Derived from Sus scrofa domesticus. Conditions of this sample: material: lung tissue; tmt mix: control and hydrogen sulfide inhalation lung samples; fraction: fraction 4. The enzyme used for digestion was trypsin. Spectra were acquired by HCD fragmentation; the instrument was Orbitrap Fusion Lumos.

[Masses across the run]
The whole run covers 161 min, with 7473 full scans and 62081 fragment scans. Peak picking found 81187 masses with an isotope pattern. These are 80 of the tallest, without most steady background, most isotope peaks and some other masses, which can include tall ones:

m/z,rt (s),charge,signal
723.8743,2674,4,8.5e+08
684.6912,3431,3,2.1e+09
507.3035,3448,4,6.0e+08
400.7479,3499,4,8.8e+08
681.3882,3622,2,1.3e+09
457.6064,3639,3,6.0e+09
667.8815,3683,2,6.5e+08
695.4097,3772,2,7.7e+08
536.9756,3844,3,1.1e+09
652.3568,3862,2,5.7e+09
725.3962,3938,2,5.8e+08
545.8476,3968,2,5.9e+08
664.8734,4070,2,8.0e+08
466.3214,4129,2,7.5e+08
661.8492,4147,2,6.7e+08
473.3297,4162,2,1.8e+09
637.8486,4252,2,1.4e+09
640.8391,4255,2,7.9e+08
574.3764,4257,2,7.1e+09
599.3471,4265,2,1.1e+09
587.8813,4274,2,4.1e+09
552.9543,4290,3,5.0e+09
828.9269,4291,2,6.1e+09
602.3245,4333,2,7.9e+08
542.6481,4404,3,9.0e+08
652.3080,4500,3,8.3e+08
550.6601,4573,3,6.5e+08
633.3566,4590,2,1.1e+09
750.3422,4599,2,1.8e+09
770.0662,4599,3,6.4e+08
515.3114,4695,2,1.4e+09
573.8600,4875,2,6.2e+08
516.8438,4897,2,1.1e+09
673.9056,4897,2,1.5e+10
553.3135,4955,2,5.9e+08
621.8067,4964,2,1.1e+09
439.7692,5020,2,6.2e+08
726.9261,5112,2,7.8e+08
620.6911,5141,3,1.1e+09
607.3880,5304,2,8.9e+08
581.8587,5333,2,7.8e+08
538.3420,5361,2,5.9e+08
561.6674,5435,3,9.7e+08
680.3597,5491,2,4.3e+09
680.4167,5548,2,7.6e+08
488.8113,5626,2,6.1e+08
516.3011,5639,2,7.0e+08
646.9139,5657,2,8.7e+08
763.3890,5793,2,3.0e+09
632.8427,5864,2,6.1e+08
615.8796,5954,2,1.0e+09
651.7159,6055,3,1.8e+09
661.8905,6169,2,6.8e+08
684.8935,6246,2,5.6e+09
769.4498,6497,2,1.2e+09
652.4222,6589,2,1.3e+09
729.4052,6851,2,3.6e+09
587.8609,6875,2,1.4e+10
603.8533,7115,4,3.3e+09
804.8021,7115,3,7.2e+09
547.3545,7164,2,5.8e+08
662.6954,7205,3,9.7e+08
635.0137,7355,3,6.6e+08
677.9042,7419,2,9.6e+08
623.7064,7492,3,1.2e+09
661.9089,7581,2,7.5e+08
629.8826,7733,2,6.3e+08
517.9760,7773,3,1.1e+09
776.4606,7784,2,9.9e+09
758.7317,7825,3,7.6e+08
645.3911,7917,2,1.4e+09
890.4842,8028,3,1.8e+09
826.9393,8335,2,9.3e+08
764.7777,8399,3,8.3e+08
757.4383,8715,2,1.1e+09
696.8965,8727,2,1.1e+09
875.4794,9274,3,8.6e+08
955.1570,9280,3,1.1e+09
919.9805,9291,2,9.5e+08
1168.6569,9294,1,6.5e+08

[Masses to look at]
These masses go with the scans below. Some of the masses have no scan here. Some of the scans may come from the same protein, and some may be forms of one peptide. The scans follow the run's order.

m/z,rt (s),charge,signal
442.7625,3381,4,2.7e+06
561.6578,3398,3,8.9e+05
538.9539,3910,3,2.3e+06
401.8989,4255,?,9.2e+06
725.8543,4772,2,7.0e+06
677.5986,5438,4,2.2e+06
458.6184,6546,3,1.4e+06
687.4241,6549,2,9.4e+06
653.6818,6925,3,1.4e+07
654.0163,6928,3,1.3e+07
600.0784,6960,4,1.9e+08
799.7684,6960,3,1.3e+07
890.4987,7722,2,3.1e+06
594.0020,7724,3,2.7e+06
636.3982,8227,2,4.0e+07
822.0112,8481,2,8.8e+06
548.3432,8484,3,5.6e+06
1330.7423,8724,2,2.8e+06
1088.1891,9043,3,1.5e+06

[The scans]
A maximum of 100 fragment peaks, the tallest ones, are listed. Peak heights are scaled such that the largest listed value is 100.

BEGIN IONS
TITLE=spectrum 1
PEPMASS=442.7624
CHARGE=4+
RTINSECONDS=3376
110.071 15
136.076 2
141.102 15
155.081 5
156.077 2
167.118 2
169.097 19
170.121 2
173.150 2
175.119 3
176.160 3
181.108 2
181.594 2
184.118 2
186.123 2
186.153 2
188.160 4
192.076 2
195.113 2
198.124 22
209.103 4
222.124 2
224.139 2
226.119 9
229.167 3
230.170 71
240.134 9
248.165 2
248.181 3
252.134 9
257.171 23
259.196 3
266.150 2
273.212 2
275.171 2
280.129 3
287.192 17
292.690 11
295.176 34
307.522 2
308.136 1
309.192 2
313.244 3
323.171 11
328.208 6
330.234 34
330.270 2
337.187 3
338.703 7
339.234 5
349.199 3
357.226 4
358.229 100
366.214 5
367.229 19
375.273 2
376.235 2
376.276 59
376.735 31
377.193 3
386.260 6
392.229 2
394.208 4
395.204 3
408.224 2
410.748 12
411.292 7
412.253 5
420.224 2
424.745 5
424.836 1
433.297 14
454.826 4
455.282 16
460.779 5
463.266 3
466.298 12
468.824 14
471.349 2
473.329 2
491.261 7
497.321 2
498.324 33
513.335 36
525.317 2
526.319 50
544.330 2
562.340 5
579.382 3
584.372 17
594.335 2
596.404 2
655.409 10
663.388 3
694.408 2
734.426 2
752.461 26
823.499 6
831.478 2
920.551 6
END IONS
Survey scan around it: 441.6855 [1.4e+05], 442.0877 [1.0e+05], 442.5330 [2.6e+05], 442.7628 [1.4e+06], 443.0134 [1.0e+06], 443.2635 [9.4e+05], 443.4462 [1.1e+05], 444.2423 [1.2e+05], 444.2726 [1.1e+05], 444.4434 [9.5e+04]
Identified fragments: -
Proposed sequence: unknown
Part of the spectrum fits: [TMT6plex]-HVLK[TMT6plex]PATEGK[TMT6plex], 4+, precursor 442.53. Ions: 376.28 y1+; 433.30 y2+; 466.30 b2+; 562.34 y3+; 579.38 b3+; 663.39 y4+; 734.43 y5+; 831.48 y6+

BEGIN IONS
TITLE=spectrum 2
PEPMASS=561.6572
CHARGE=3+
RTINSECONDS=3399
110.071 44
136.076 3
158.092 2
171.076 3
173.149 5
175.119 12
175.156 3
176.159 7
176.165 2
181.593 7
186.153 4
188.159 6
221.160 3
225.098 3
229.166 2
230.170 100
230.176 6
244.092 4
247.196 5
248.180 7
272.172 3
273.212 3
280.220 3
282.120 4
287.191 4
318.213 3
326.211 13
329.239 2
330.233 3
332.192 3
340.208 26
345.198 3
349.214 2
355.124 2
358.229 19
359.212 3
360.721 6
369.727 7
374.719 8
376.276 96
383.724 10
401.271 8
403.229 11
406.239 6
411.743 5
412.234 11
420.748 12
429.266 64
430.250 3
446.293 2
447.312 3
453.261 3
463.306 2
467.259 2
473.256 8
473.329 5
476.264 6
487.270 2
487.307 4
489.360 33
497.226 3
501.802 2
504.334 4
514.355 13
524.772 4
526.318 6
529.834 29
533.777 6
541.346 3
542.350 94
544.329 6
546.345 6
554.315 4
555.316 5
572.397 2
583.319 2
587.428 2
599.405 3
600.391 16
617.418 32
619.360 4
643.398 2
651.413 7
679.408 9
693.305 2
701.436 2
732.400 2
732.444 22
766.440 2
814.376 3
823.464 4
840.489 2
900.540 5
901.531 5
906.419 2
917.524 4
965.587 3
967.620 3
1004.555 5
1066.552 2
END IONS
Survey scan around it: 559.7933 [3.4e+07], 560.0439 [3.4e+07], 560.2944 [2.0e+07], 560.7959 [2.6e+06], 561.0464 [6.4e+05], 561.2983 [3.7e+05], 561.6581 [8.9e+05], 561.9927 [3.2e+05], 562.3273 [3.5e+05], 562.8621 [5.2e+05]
Identified fragments: 376.28 y1+ +K[TMT6plex]; 489.36 y2+ +L; 617.42 y3+ +Q; 732.44 y4+ +N[Deamidated]; 917.52 y6+ +GQ; 1004.56 y7+ +S; 358.23 b1+ +[TMT6plex]-Q; 429.27 b2+ +A; 542.35 b3+ +L; 679.41 b4+ +H; 340.21 b4++; 766.44 b5+ +S; 383.72 b5++; 823.46 b6+ +G; 412.23 b6++; 476.26 b7++ +Q; 1066.55 b8+ +N[Deamidated]; 533.78 b8++; 599.41 y3-H2O+; 600.39 y3-NH3+; 374.72 b5-H2O++; 403.23 b6-H2O++; 467.26 b7-H2O++; 524.77 b8-H2O++; 330.23 a1+; 401.27 a2+; 514.36 a3+; 651.41 a4+; 225.10 int(HS); 244.09 int(QN[Deamidated]); 282.12 int(HSG); 110.07 immonium H; 230.17 intact tag
Proposed sequence: [TMT6plex]-QALHSGQN[Deamidated]QLK[TMT6plex]
ID confidence: near certain, 99%

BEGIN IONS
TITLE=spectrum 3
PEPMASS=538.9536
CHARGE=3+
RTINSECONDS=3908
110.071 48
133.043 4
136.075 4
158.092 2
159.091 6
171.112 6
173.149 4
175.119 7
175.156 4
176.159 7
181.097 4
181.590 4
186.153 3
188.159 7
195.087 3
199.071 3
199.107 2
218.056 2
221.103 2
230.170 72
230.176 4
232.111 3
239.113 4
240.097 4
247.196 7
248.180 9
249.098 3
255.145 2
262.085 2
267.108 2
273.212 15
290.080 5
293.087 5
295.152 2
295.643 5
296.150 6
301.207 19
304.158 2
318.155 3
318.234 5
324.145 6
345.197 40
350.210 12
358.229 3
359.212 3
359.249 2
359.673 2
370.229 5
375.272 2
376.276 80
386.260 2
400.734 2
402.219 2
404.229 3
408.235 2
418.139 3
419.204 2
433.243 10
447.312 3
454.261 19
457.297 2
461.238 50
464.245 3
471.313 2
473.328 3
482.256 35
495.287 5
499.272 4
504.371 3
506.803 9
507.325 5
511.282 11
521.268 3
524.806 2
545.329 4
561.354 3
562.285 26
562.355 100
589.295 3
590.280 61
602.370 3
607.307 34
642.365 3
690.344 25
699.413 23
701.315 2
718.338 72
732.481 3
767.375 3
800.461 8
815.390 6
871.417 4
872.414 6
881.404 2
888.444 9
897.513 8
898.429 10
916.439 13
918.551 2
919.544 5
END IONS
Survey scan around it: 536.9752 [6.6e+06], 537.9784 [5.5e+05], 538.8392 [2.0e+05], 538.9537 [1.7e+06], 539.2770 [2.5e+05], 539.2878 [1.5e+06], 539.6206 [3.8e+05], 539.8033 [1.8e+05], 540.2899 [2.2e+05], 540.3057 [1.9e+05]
Identified fragments: 376.28 y1+ +K[TMT6plex]; 562.36 y2+ +W; 699.41 y3+ +H; 350.21 y3++; 800.46 y4+ +T; 400.73 y4++; 897.51 y5+ +P; 301.21 b1+ +[TMT6plex]-A; 461.24 b2+ +C[Carbamidomethyl]; 590.28 b3+ +E; 718.34 b4+ +Q; 815.39 b5+ +P; 916.44 b6+ +T; 359.25 y1-NH3+; 545.33 y2-NH3+; 701.32 b4-NH3+; 898.43 b6-H2O+; 273.21 a1+; 433.24 a2+; 562.29 a3+; 690.34 a4+; 888.44 a6+; 171.11 int(PT-CO); 181.10 int(PT-H2O); 199.11 int(PT); 221.10 int(TH-H2O); 239.11 int(TH); 262.09 int(C[Carbamidomethyl]E-CO); 290.08 int(C[Carbamidomethyl]E); 296.15 int(HW-CO); 324.15 int(HW); 418.14 int(C[Carbamidomethyl]EQ); 110.07 immonium H; 133.04 immonium C(cam); 159.09 immonium W; 230.17 intact tag
Proposed sequence: [TMT6plex]-AC[Carbamidomethyl]EQPTHWK[TMT6plex]
ID confidence: near certain, 99%

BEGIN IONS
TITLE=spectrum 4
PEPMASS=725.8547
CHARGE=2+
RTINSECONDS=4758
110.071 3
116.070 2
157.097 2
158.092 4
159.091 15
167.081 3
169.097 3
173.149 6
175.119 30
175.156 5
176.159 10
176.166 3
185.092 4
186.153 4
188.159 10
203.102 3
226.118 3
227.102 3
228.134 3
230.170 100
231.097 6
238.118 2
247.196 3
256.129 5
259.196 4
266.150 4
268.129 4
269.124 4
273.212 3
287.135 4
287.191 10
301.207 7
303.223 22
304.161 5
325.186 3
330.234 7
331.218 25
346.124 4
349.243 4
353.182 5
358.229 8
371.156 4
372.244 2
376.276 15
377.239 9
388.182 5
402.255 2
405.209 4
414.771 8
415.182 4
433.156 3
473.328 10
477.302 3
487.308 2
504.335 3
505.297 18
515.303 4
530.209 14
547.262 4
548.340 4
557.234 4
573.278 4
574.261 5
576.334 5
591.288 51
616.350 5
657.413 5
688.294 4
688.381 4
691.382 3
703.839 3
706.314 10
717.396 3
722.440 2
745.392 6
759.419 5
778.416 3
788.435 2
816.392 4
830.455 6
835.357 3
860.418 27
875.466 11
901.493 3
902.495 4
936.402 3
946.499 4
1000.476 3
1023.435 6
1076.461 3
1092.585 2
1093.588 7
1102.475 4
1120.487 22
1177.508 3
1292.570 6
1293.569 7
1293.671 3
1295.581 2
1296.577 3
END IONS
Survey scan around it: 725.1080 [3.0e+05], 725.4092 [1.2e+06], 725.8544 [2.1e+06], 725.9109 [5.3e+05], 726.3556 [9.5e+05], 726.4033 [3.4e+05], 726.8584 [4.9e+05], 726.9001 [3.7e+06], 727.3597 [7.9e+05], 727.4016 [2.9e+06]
Identified fragments: 175.12 y1+ +R; 304.16 y2+ +E; 405.21 y3+ +T; 591.29 y4+ +W; 706.31 y5+ +D; 835.36 y6+ +E; 936.40 y7+ +T; 1023.44 y8+ +S; 1120.49 y9+ +P; 331.22 b1+ +[TMT6plex]-T; 515.30 b3+ +PS; 616.35 b4+ +T; 745.39 b5+ +E; 860.42 b6+ +D; 158.09 y1-NH3+; 287.14 y2-NH3+; 388.18 y3-NH3+; 573.28 y4-H2O+; 574.26 y4-NH3+; 1102.48 y9-H2O+; 303.22 a1+; 487.31 a3+; 717.40 a5+; 346.12 int(TED); 415.18 int(PSTE); 433.16 int(STED); 530.21 int(PSTED); 159.09 immonium W; 230.17 intact tag
Proposed sequence: [TMT6plex]-TPSTEDWTER
ID confidence: near certain, 99%
Probable co-eluting peptide: [TMT6plex]-FQAPSGEEK[TMT6plex], 2+, precursor 725.90. Ions: 376.28 y1+; 505.30 b2+; 576.33 b3+; 691.38 y4+; 778.42 y5+; 875.47 y6+; 946.50 y7+

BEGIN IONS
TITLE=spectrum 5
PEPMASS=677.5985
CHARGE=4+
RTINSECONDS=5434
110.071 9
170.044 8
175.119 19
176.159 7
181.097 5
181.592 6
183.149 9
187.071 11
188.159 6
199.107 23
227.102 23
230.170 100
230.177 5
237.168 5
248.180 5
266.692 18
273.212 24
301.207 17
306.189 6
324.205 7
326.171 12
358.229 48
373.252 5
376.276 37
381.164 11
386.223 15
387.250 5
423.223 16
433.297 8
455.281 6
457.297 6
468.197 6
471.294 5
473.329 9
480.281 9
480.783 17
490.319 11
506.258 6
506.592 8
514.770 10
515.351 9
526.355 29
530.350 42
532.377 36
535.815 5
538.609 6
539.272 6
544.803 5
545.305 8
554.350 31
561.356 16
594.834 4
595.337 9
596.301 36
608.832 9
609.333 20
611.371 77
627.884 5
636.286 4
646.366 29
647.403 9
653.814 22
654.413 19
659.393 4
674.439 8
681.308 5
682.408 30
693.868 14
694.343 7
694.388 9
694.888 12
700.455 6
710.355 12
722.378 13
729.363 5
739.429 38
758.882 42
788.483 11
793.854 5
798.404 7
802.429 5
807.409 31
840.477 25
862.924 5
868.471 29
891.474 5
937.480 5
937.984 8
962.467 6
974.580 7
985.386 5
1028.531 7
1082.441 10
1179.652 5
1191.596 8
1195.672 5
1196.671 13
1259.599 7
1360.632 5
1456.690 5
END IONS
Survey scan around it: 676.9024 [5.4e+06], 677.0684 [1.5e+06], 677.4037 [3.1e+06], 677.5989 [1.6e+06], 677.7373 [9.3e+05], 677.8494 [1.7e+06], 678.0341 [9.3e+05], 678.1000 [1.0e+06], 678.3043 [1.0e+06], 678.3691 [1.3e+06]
Identified fragments: 175.12 y1+ +R; 532.38 y2+ +K[TMT6plex]; 266.69 y2++; 647.40 y3+ +D; 324.21 y3++; 891.47 y5+ +ED; 1028.53 y6+ +H; 514.77 y6++; 1191.60 y7+ +Y; 596.30 y7++; 653.81 y8++ +D; 710.36 y9++ +L; 758.88 y10++ +P; 506.26 y10+++; 807.41 y11++ +P; 538.61 y11+++; 301.21 b1+ +[TMT6plex]-A; 358.23 b2+ +G; 455.28 b3+ +P; 554.35 b4+ +V; 611.37 b5+ +G; 682.41 b6+ +A; 739.43 b7+ +G; 868.47 b8+ +E; 515.35 y2-NH3+; 798.40 y11-H2O++; 862.92 y12-H2O++; 273.21 a1+; 526.36 a4+; 654.41 a6+; 840.48 a8+; 187.07 int(GE); 199.11 int(EP-CO); 227.10 int(EP); 326.17 int(PLD); 423.22 int(PPLD); 110.07 immonium H; 230.17 intact tag; 506.59 y10+++ iso1
Proposed sequence: [TMT6plex]-AGPVGAGEPEPPLDYHEDDK[TMT6plex]R
ID confidence: near certain, 99%

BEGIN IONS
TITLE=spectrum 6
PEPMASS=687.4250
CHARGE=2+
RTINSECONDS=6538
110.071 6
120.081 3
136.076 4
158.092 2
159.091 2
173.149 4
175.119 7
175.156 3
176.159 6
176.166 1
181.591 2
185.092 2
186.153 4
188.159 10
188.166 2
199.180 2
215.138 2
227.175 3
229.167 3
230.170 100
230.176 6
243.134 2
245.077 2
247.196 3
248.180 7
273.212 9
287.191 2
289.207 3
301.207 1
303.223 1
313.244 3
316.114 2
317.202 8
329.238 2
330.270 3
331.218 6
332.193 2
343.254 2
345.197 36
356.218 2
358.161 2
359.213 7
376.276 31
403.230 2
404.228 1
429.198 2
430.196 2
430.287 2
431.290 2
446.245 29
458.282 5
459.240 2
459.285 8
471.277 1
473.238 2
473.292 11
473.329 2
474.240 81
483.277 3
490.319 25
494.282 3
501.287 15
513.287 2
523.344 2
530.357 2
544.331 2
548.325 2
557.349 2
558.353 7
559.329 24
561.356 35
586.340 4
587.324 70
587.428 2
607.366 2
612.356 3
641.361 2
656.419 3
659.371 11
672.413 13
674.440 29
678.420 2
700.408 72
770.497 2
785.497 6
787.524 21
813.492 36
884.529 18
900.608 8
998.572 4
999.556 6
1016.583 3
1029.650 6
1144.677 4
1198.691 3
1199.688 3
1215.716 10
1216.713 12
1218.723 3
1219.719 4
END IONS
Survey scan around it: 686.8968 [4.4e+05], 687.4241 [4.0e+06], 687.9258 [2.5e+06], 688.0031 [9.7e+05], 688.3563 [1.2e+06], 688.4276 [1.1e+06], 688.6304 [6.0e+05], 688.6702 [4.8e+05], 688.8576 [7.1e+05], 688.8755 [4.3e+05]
Identified fragments: 376.28 y1+ +K[TMT6plex]; 490.32 y2+ +N; 561.36 y3+ +A; 674.44 y4+ +L; 787.52 y5+ +L; 900.61 y6+ +I; 1029.65 y7+ +E; 345.20 b1+ +[TMT6plex]-D; 474.24 b2+ +E; 587.32 b3+ +I; 700.41 b4+ +L; 813.49 b5+ +L; 884.53 b6+ +A; 998.57 b7+ +N; 473.29 y2-NH3+; 544.33 y3-NH3+; 770.50 y5-NH3+; 317.20 a1+; 446.25 a2+; 559.33 a3+; 672.41 a4+; 785.50 a5+; 678.42 p-H2O++; 199.18 int(IL-CO); 215.14 int(EI-CO); 227.18 int(IL); 243.13 int(EI); 356.22 int(EIL); 230.17 intact tag
Proposed sequence: [TMT6plex]-DEILLANK[TMT6plex]
ID confidence: near certain, 99%

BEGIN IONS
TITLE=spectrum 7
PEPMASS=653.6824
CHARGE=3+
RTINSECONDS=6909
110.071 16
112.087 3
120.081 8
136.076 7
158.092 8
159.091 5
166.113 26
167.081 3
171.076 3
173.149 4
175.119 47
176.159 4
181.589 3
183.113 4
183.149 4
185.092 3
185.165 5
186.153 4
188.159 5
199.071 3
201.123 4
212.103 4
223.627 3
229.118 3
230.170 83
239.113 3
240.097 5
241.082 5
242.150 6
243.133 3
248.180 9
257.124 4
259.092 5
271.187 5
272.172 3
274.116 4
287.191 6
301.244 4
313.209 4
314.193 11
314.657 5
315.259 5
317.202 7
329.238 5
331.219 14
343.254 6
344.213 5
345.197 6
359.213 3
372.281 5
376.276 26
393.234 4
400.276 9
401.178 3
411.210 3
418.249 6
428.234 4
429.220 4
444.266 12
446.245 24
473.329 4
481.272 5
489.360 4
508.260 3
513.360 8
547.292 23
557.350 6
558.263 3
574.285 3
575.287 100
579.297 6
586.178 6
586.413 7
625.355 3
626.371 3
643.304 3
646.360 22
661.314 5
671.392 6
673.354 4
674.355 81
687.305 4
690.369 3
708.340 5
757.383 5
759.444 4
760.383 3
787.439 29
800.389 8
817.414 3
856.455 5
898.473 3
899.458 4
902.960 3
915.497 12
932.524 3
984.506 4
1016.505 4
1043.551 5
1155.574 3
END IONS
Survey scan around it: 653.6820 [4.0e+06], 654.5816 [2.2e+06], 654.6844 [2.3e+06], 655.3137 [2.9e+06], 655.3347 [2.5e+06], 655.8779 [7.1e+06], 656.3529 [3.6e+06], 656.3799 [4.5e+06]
Identified fragments: 175.12 y1+ +R; 331.22 y2+ +R; 166.11 y2++; 223.63 y3++ +D; 817.41 y6+ +IEE; 317.20 b1+ +[TMT6plex]-S; 446.25 b2+ +E; 575.29 b3+ +E; 674.36 b4+ +V; 787.44 b5+ +I; 915.50 b6+ +Q; 1043.55 b7+ +Q; 158.09 y1-NH3+; 313.21 y2-H2O+; 314.19 y2-NH3+; 429.22 y3-NH3+; 558.26 y4-NH3+; 687.31 y5-NH3+; 800.39 y6-NH3+; 899.46 y7-NH3+; 1155.57 y9-NH3+; 428.23 b2-H2O+; 898.47 b6-NH3+; 418.25 a2+; 547.29 a3+; 646.36 a4+; 759.44 a5+; 201.12 int(EV-CO); 229.12 int(EV); 241.08 int(EE-H2O); 242.15 int(IQ); 243.13 int(IE); 257.12 int(QQ); 259.09 int(EE); 401.18 int(EDR); 112.09 immonium R-NH3; 230.17 intact tag
Proposed sequence: [TMT6plex]-SEEVIQQVIEEDRR
ID confidence: near certain, 99%

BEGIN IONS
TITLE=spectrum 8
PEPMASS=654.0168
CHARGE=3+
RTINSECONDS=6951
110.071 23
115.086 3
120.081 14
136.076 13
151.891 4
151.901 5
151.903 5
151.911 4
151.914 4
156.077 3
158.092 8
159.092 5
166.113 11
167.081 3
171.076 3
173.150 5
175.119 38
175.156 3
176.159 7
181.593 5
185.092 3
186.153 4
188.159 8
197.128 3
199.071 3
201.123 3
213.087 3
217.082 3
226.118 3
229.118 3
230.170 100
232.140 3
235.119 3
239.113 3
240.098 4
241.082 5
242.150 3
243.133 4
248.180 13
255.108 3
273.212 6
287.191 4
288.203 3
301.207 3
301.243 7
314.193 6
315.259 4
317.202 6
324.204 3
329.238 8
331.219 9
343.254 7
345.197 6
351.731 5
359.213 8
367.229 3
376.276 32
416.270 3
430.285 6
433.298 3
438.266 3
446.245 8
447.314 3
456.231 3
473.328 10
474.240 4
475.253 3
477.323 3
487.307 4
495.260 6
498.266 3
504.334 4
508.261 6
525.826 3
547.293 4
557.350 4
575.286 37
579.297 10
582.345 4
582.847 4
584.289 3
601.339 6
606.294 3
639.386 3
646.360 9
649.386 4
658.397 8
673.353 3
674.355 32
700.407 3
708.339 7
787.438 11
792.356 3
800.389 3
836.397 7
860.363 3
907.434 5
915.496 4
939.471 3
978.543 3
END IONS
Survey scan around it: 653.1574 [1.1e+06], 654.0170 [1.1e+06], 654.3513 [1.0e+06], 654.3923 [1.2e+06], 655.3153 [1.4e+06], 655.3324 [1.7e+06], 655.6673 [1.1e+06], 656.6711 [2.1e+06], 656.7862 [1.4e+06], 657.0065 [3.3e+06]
Identified fragments: 175.12 y1+ +R; 331.22 y2+ +R; 166.11 y2++; 317.20 b1+ +[TMT6plex]-S; 446.25 b2+ +E; 575.29 b3+ +E; 674.36 b4+ +V; 787.44 b5+ +I; 915.50 b6+ +Q; 158.09 y1-NH3+; 314.19 y2-NH3+; 800.39 y6-NH3+; 547.29 a3+; 646.36 a4+; 230.17 intact tag
Proposed sequence: [TMT6plex]-SEEVIQQVIEEDRR via the M+1 peak
ID confidence: near certain, 99%

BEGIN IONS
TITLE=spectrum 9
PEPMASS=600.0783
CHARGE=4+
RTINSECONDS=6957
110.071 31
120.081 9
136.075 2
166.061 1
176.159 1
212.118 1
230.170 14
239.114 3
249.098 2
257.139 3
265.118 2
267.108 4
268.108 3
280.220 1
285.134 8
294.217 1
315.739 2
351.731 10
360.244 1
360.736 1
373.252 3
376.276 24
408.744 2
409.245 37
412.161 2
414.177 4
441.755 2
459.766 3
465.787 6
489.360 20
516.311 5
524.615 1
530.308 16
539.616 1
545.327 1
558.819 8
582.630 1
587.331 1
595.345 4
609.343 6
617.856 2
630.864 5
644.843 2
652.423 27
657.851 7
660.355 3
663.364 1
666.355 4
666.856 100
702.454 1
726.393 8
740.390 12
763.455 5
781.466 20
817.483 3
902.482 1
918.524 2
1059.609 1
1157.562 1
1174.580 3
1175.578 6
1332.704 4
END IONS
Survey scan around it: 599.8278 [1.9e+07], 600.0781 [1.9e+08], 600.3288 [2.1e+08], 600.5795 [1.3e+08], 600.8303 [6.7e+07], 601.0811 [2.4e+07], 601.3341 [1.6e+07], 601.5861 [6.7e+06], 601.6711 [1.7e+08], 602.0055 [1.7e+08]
Identified fragments: 376.28 y1+ +K[TMT6plex]; 489.36 y2+ +L; 652.42 y3+ +Y; 781.47 y4+ +E; 918.52 y5+ +H; 459.77 y5++; 294.22 b1++ +[TMT6plex]-K[TMT6plex]; 702.45 b2+ +D; 351.73 b2++; 817.48 b3+ +D; 409.25 b3++; 465.79 b4++ +L; 1059.61 b5+ +E; 530.31 b5++; 558.82 b6++ +G; 609.34 b7++ +T; 1332.70 b8+ +D; 666.86 b8++; 740.39 b9++ +F; 539.62 b10+++ +H; 582.63 b11+++ +E; 763.46 y4-H2O+; 657.85 b8-H2O++; 239.11 int(HE-CO); 249.10 int(HE-H2O); 257.14 int(FH-CO); 267.11 int(HE); 285.13 int(FH); 414.18 int(FHE); 110.07 immonium H; 120.08 immonium F; 136.08 immonium Y; 230.17 intact tag
Proposed sequence: [TMT6plex]-K[TMT6plex]DDLEGTDFHEYLK[TMT6plex]
ID confidence: near certain, 99%

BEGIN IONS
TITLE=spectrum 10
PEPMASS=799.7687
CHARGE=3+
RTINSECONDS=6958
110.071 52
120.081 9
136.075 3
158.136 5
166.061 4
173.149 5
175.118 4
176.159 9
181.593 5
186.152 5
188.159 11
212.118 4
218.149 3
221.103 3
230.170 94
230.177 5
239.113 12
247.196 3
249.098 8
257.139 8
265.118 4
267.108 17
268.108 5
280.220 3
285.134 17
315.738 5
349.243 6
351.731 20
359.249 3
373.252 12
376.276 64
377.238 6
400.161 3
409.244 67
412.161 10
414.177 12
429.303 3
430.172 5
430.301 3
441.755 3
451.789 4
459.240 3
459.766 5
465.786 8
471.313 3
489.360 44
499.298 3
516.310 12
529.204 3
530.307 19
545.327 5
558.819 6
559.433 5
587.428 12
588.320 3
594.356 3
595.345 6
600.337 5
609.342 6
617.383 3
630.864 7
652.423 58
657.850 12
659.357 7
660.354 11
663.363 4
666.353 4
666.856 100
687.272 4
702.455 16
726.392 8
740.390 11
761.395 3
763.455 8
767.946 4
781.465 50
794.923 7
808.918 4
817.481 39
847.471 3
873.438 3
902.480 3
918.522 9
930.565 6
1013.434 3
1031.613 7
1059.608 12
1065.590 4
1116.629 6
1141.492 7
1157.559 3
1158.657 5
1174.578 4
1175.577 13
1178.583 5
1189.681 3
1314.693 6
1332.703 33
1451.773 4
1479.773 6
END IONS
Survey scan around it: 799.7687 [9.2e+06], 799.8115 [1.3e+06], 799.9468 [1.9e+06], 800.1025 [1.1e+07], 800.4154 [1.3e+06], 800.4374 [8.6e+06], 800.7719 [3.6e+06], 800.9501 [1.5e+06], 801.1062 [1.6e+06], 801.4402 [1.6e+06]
The same neutral mass as scan 9, at another charge and at about the same time. Shared peaks include scan 9's b8++, b9++, y1+, y2+, y3+, y4+, y5+ and y5++.
Identified fragments: 376.28 y1+ +K[TMT6plex]; 489.36 y2+ +L; 652.42 y3+ +Y; 781.47 y4+ +E; 918.52 y5+ +H; 459.77 y5++; 1065.59 y6+ +F; 587.43 b1+ +[TMT6plex]-K[TMT6plex]; 702.46 b2+ +D; 351.73 b2++; 817.48 b3+ +D; 409.24 b3++; 930.57 b4+ +L; 465.79 b4++; 1059.61 b5+ +E; 530.31 b5++; 1116.63 b6+ +G; 558.82 b6++; 609.34 b7++ +T; 1332.70 b8+ +D; 666.86 b8++; 1479.77 b9+ +F; 740.39 b9++; 808.92 b10++ +H; 873.44 b11++ +E; 359.25 y1-NH3+; 763.46 y4-H2O+; 600.34 b7-H2O++; 1314.69 b8-H2O+; 657.85 b8-H2O++; 559.43 a1+; 1031.61 a5+; 1451.77 a9+; 239.11 int(HE-CO); 249.10 int(HE-H2O); 257.14 int(FH-CO); 267.11 int(HE); 285.13 int(FH); 400.16 int(DFH); 412.16 int(HEY-H2O); 414.18 int(FHE); 430.17 int(HEY); 529.20 int(DFHE); 110.07 immonium H; 120.08 immonium F; 136.08 immonium Y; 230.17 intact tag
Proposed sequence: [TMT6plex]-K[TMT6plex]DDLEGTDFHEYLK[TMT6plex]
ID confidence: near certain, 99%

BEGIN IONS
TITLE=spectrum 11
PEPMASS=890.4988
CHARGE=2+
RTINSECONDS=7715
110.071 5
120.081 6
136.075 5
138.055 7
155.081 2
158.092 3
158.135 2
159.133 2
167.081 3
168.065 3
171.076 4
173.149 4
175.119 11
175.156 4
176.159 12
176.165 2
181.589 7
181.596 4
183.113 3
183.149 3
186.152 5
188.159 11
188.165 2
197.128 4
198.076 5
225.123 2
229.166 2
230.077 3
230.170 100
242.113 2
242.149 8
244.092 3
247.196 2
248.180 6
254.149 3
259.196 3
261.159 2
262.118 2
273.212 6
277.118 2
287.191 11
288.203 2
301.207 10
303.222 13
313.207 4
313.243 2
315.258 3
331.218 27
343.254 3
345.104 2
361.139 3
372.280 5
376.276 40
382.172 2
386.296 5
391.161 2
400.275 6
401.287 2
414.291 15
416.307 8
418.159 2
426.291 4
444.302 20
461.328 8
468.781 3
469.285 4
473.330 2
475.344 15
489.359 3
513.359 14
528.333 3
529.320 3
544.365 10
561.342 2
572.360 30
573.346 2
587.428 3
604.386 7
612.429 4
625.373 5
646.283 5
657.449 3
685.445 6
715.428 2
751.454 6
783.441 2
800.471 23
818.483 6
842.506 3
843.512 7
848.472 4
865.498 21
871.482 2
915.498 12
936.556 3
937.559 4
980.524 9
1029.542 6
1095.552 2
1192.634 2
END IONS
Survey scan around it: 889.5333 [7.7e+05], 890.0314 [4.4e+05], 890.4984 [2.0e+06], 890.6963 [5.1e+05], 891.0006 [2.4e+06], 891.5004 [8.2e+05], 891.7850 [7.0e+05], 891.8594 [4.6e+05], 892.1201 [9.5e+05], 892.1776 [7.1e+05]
Identified fragments: 376.28 y1+ +K[TMT6plex]; 475.34 y2+ +V; 604.39 y3+ +E; 751.45 y4+ +F; 865.50 y5+ +N; 980.52 y6+ +N[Deamidated]; 1095.55 y7+ +D; 331.22 b1+ +[TMT6plex]-T; 444.30 b2+ +L; 572.36 b3+ +Q; 685.45 b4+ +L; 800.47 b5+ +D; 915.50 b6+ +N[Deamidated]; 1029.54 b7+ +N; 848.47 y5-NH3+; 426.29 b2-H2O+; 783.44 b5-NH3+; 303.22 a1+; 416.31 a2+; 544.37 a3+; 657.45 a4+; 345.10 int(DN[Deamidated]N); 391.16 int(NFE); 120.08 immonium F; 230.17 intact tag
Proposed sequence: [TMT6plex]-TLQLDN[Deamidated]NFEVK[TMT6plex]
ID confidence: near certain, 99%

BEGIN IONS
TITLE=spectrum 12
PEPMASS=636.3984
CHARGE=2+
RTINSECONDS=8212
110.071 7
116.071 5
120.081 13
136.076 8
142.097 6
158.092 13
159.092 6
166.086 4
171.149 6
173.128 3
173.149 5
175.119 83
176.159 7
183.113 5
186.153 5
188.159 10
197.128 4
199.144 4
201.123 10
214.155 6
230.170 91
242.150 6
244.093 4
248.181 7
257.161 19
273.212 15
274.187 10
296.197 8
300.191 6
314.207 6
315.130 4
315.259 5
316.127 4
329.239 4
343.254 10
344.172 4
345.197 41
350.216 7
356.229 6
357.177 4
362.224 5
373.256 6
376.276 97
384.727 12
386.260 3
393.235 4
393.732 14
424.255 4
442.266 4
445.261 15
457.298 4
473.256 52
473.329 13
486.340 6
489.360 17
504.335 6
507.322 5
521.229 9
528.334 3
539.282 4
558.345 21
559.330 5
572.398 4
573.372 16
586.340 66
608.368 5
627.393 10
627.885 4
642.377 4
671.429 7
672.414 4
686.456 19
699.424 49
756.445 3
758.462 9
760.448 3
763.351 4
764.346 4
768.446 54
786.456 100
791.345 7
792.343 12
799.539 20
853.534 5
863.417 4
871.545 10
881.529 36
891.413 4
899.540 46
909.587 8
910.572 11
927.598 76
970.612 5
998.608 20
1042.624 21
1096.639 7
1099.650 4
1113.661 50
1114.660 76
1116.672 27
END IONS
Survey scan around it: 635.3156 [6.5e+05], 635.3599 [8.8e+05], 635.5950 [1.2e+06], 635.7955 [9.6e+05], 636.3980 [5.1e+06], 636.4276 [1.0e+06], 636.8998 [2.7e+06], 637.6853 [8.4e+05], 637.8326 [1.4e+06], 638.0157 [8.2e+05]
Identified fragments: 175.12 y1+ +R; 274.19 y2+ +V; 373.26 y3+ +V; 486.34 y4+ +L; 573.37 y5+ +S; 686.46 y6+ +L; 799.54 y7+ +L; 927.60 y8+ +Q; 345.20 b1+ +[TMT6plex]-D; 473.26 b2+ +Q; 586.34 b3+ +L; 699.42 b4+ +L; 786.46 b5+ +S; 899.54 b6+ +L; 998.61 b7+ +V; 158.09 y1-NH3+; 257.16 y2-NH3+; 356.23 y3-NH3+; 909.59 y8-H2O+; 910.57 y8-NH3+; 768.45 b5-H2O+; 881.53 b6-H2O+; 445.26 a2+; 558.35 a3+; 671.43 a4+; 758.46 a5+; 871.55 a6+; 970.61 a7+; 627.39 p-H2O++; 627.89 p-NH3++; 171.15 int(VV-CO); 173.13 int(LS-CO); 183.11 int(LS-H2O); 199.14 int(VV); 201.12 int(LS); 214.16 int(QL-CO); 242.15 int(QL); 296.20 int(LLS-H2O); 300.19 int(SLV); 314.21 int(LLS); 442.27 int(QLLS); 230.17 intact tag
Proposed sequence: [TMT6plex]-DQLLSLVVR
ID confidence: near certain, 99%

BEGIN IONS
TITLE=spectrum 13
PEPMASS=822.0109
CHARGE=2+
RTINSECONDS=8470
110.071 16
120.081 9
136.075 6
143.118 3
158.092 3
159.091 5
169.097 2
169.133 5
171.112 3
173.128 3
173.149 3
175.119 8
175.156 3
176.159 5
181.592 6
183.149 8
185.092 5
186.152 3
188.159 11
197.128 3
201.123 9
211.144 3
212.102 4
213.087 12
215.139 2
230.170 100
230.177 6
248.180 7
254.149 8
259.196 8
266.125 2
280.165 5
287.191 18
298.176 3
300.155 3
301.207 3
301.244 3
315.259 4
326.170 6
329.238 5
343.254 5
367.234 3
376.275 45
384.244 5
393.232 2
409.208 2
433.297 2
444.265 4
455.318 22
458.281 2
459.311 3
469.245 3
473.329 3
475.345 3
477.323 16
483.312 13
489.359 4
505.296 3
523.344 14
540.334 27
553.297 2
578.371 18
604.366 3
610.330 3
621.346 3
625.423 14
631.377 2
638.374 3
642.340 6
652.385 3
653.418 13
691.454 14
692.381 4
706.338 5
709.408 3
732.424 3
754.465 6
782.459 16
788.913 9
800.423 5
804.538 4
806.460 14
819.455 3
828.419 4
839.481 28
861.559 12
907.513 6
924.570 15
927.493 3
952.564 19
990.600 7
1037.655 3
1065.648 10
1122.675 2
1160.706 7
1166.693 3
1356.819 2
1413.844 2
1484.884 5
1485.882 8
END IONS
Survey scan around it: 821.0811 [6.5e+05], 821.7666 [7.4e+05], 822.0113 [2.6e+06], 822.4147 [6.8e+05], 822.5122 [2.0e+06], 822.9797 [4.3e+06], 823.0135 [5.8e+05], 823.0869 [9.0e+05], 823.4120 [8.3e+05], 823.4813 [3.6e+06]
Identified fragments: 376.28 y1+ +K[TMT6plex]; 477.32 y2+ +T; 578.37 y3+ +T; 691.45 y4+ +L; 804.54 y5+ +L; 861.56 y6+ +G; 990.60 y7+ +E; 1160.71 y9+ +GL; 1356.82 y11+ +PV; 287.19 b1+ +[TMT6plex]-G; 384.24 b2+ +P; 483.31 b3+ +V; 540.33 b4+ +G; 653.42 b5+ +L; 782.46 b6+ +E; 839.48 b7+ +G; 952.56 b8+ +L; 1065.65 b9+ +L; 1166.69 b10+ +T; 459.31 y2-H2O+; 259.20 a1+; 455.32 a3+; 625.42 a5+; 754.47 a6+; 924.57 a8+; 1037.66 a9+; 254.15 int(PVG); 300.16 int(GLE); 367.23 int(PVGL); 553.30 int(PVGLEG); 230.17 intact tag
Proposed sequence: [TMT6plex]-GPVGLEGLLTTK[TMT6plex]
ID confidence: near certain, 99%

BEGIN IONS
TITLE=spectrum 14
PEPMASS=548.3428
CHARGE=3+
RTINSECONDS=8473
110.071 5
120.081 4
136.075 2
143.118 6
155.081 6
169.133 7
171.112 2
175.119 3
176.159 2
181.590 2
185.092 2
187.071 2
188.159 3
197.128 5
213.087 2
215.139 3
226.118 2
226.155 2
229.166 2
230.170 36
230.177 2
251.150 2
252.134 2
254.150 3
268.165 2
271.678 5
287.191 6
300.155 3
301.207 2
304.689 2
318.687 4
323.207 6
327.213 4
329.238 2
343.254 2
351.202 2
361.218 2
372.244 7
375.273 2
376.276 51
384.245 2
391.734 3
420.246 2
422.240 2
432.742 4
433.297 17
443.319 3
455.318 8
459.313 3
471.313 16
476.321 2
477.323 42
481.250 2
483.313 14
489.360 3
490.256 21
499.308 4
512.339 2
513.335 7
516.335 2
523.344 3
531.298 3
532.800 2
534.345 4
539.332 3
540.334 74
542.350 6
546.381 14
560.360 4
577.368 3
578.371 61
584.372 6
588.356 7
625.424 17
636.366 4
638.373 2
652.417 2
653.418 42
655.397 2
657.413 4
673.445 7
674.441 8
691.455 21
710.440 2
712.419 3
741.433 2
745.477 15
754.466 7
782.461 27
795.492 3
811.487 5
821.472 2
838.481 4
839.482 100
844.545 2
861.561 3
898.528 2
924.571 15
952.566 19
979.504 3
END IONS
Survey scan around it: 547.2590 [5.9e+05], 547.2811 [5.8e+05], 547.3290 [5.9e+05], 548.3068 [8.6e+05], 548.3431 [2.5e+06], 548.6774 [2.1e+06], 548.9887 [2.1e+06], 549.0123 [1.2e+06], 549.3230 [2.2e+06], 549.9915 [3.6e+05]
The same neutral mass as scan 13, at another charge and at about the same time. Recurring here: that scan's b6+, b7+, b8+, y1+, y2+, y3+, y4+ and y6+.
Identified fragments: 376.28 y1+ +K[TMT6plex]; 477.32 y2+ +T; 578.37 y3+ +T; 691.46 y4+ +L; 861.56 y6+ +GL; 287.19 b1+ +[TMT6plex]-G; 384.25 b2+ +P; 483.31 b3+ +V; 540.33 b4+ +G; 653.42 b5+ +L; 782.46 b6+ +E; 839.48 b7+ +G; 952.57 b8+ +L; 459.31 y2-H2O+; 560.36 y3-H2O+; 673.45 y4-H2O+; 821.47 b7-H2O+; 455.32 a3+; 512.34 a4+; 625.42 a5+; 754.47 a6+; 811.49 a7+; 924.57 a8+; 143.12 int(GL-CO); 169.13 int(PV-CO); 171.11 int(GL); 187.07 int(EG); 197.13 int(PV); 215.14 int(LT); 254.15 int(PVG); 300.16 int(GLE); 230.17 intact tag
Proposed sequence: [TMT6plex]-GPVGLEGLLTTK[TMT6plex]
ID confidence: near certain, 99%

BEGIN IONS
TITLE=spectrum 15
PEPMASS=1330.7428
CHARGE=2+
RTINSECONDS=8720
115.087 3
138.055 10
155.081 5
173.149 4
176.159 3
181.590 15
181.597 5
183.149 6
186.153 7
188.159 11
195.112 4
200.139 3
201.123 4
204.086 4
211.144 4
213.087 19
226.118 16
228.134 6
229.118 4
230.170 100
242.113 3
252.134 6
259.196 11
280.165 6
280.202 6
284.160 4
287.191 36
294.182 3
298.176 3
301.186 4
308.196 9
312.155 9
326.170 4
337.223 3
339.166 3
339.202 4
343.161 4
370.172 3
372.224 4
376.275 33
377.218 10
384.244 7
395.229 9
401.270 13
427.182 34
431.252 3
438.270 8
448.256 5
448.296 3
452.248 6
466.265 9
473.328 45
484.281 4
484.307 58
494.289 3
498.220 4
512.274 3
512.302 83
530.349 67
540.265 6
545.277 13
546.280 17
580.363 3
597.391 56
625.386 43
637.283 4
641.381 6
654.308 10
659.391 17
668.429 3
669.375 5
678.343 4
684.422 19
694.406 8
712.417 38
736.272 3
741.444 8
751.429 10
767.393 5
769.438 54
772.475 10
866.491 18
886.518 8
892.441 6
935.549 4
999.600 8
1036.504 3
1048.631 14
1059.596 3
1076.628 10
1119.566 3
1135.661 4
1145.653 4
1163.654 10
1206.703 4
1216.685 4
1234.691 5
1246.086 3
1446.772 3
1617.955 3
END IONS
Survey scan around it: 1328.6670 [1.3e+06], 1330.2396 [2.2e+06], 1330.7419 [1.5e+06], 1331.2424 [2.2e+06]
Identified fragments: -
Proposed sequence: unknown
Part of the spectrum fits: [TMT6plex]-GPQLSGPPISAPDVDLNLEGPK[TMT6plex], 2+, precursor 1330.24. Ions: 376.28 y1+; 384.24 b2+; 473.33 y2+; 512.30 b3+; 530.35 y3+; 625.39 b4+; 659.39 y4+; 712.42 b5+; 769.44 b6+; 772.48 y5+; 866.49 b7+; 886.52 y6+; 999.60 y7+; 1076.63 b9+; 1234.69 b11+; 1446.77 b13+

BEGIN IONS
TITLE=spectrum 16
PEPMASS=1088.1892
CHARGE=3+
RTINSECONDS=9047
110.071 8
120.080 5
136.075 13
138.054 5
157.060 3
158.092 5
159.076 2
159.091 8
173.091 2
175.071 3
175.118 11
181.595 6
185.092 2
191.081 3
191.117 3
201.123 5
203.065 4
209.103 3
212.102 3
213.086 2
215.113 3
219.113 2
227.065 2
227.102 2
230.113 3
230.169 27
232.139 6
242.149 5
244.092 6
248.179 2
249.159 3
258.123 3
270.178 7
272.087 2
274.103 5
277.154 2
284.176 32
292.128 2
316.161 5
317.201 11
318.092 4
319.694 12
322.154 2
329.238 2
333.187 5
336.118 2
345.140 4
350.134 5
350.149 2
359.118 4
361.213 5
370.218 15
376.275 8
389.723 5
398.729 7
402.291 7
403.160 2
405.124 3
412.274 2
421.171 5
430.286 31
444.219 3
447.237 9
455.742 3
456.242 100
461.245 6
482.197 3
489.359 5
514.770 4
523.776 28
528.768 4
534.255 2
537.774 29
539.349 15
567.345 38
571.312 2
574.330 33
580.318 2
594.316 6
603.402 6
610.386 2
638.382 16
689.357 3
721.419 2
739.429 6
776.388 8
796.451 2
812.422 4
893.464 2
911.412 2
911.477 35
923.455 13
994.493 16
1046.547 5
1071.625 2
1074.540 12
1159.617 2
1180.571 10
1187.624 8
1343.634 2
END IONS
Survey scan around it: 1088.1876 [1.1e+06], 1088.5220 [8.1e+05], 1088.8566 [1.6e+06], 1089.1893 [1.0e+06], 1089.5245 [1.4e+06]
Identified fragments: 175.12 y1+ +R; 232.14 y2+ +G; 333.19 y3+ +T; 461.25 y4+ +Q; 574.33 y5+ +I; 689.36 y6+ +D; 776.39 y7+ +S; 923.46 y8+ +F; 994.49 y9+ +A; 1180.57 y10+ +W; 1343.63 y11+ +Y; 317.20 b1+ +[TMT6plex]-S; 430.29 b2+ +L; 567.35 b3+ +H; 284.18 b3++; 638.38 b4+ +A; 319.69 b4++; 739.43 b5+ +T; 370.22 b5++; 796.45 b6+ +G; 398.73 b6++; 911.48 b7+ +D; 456.24 b7++; 1074.54 b8+ +Y; 537.77 b8++; 1187.62 b9+ +L; 594.32 b9++; 158.09 y1-NH3+; 215.11 y2-NH3+; 316.16 y3-NH3+; 444.22 y4-NH3+; 412.27 b2-H2O+; 721.42 b5-H2O+; 361.21 b5-H2O++; 389.72 b6-H2O++; 893.46 b7-H2O+; 447.24 b7-H2O++; 528.77 b8-H2O++; 402.29 a2+; 539.35 a3+; 610.39 a4+; 1046.55 a8+; 157.06 int(SS-H2O); 159.08 int(TG); 173.09 int(AT); 175.07 int(SS); 191.12 int(AF-CO); 201.12 int(LS); 203.07 int(SD); 209.10 int(HA); 212.10 int(QT-H2O); 219.11 int(AF); 230.11 int(QT); 242.15 int(IQ); 244.09 int(DQ); 249.16 int(YL-CO); 258.12 int(WA); 274.10 int(TGD); 277.15 int(YL); 292.13 int(QY); 318.09 int(SDD); 322.15 int(YW-CO); 336.12 int(GDY); 345.14 int(ATGD); 350.13 int(FSD); 350.15 int(YW); 359.12 int(DDQ); 405.12 int(SSDD); 421.17 int(AFSD); 110.07 immonium H; 120.08 immonium F; 136.08 immonium Y; 159.09 immonium W; 230.17 intact tag
Proposed sequence: [TMT6plex]-SLHATGDYLLSSSDDQYWAFSDIQTGR
ID confidence: near certain, 99%

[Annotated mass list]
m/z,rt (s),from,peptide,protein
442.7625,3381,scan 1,unassigned,-
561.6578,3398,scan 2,[TMT6plex]-QALHSGQN[Deamidated]QLK[TMT6plex],ALDH18A1
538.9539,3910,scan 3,[TMT6plex]-AC[Carbamidomethyl]EQPTHWK[TMT6plex],GDP-fucose protein O-fucosyltransferase 2 (A0A480W777)
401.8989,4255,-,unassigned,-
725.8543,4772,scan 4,[TMT6plex]-TPSTEDWTER,GDP-fucose protein O-fucosyltransferase 2 (A0A480W777)
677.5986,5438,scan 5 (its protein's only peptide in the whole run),[TMT6plex]-AGPVGAGEPEPPLDYHEDDK[TMT6plex]R,ANO1 (rests on one peptide)
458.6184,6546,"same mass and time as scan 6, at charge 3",[TMT6plex]-DEILLANK[TMT6plex],ALDH18A1
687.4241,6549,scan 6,[TMT6plex]-DEILLANK[TMT6plex],ALDH18A1
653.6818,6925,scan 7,[TMT6plex]-SEEVIQQVIEEDRR,GIMAP4
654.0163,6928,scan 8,[TMT6plex]-SEEVIQQVIEEDRR via the M+1 peak,GIMAP4
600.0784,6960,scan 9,[TMT6plex]-K[TMT6plex]DDLEGTDFHEYLK[TMT6plex],GIMAP4
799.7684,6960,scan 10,[TMT6plex]-K[TMT6plex]DDLEGTDFHEYLK[TMT6plex],GIMAP4
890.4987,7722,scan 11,[TMT6plex]-TLQLDN[Deamidated]NFEVK[TMT6plex],PRPF19
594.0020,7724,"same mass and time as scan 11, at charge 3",[TMT6plex]-TLQLDN[Deamidated]NFEVK[TMT6plex],PRPF19
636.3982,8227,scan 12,[TMT6plex]-DQLLSLVVR,GIMAP4
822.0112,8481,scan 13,[TMT6plex]-GPVGLEGLLTTK[TMT6plex],ALDH18A1
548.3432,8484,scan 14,[TMT6plex]-GPVGLEGLLTTK[TMT6plex],ALDH18A1
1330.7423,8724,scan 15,unassigned,-
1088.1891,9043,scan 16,[TMT6plex]-SLHATGDYLLSSSDDQYWAFSDIQTGR,PRPF19

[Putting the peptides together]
- Scans 2, 6, 13 and 14: 3 peptides of Delta-1-pyrroline-5-carboxylate synthase (ALDH18A1, A0A8D0M899). These scans cover residues 139-149, 401-408 and 750-761 of its 795 residues.
- Scans 3 and 4: 2 peptides of GDP-fucose protein O-fucosyltransferase 2 (A0A480W777). These scans cover residues 267-276 and 418-426 of its 429 residues.
- Scans 7, 8, 9, 10 and 12: 3 peptides of GTPase, IMAP family member 4 (GIMAP4, A0A8D0I2N2). These scans cover residues 155-168, 202-210 and 228-241 of its 322 residues.
- Scans 11 and 16: 2 peptides of Pre-mRNA-processing factor 19 (PRPF19, A0A8D1XV54). These scans cover residues 320-346 and 436-446 of its 511 residues.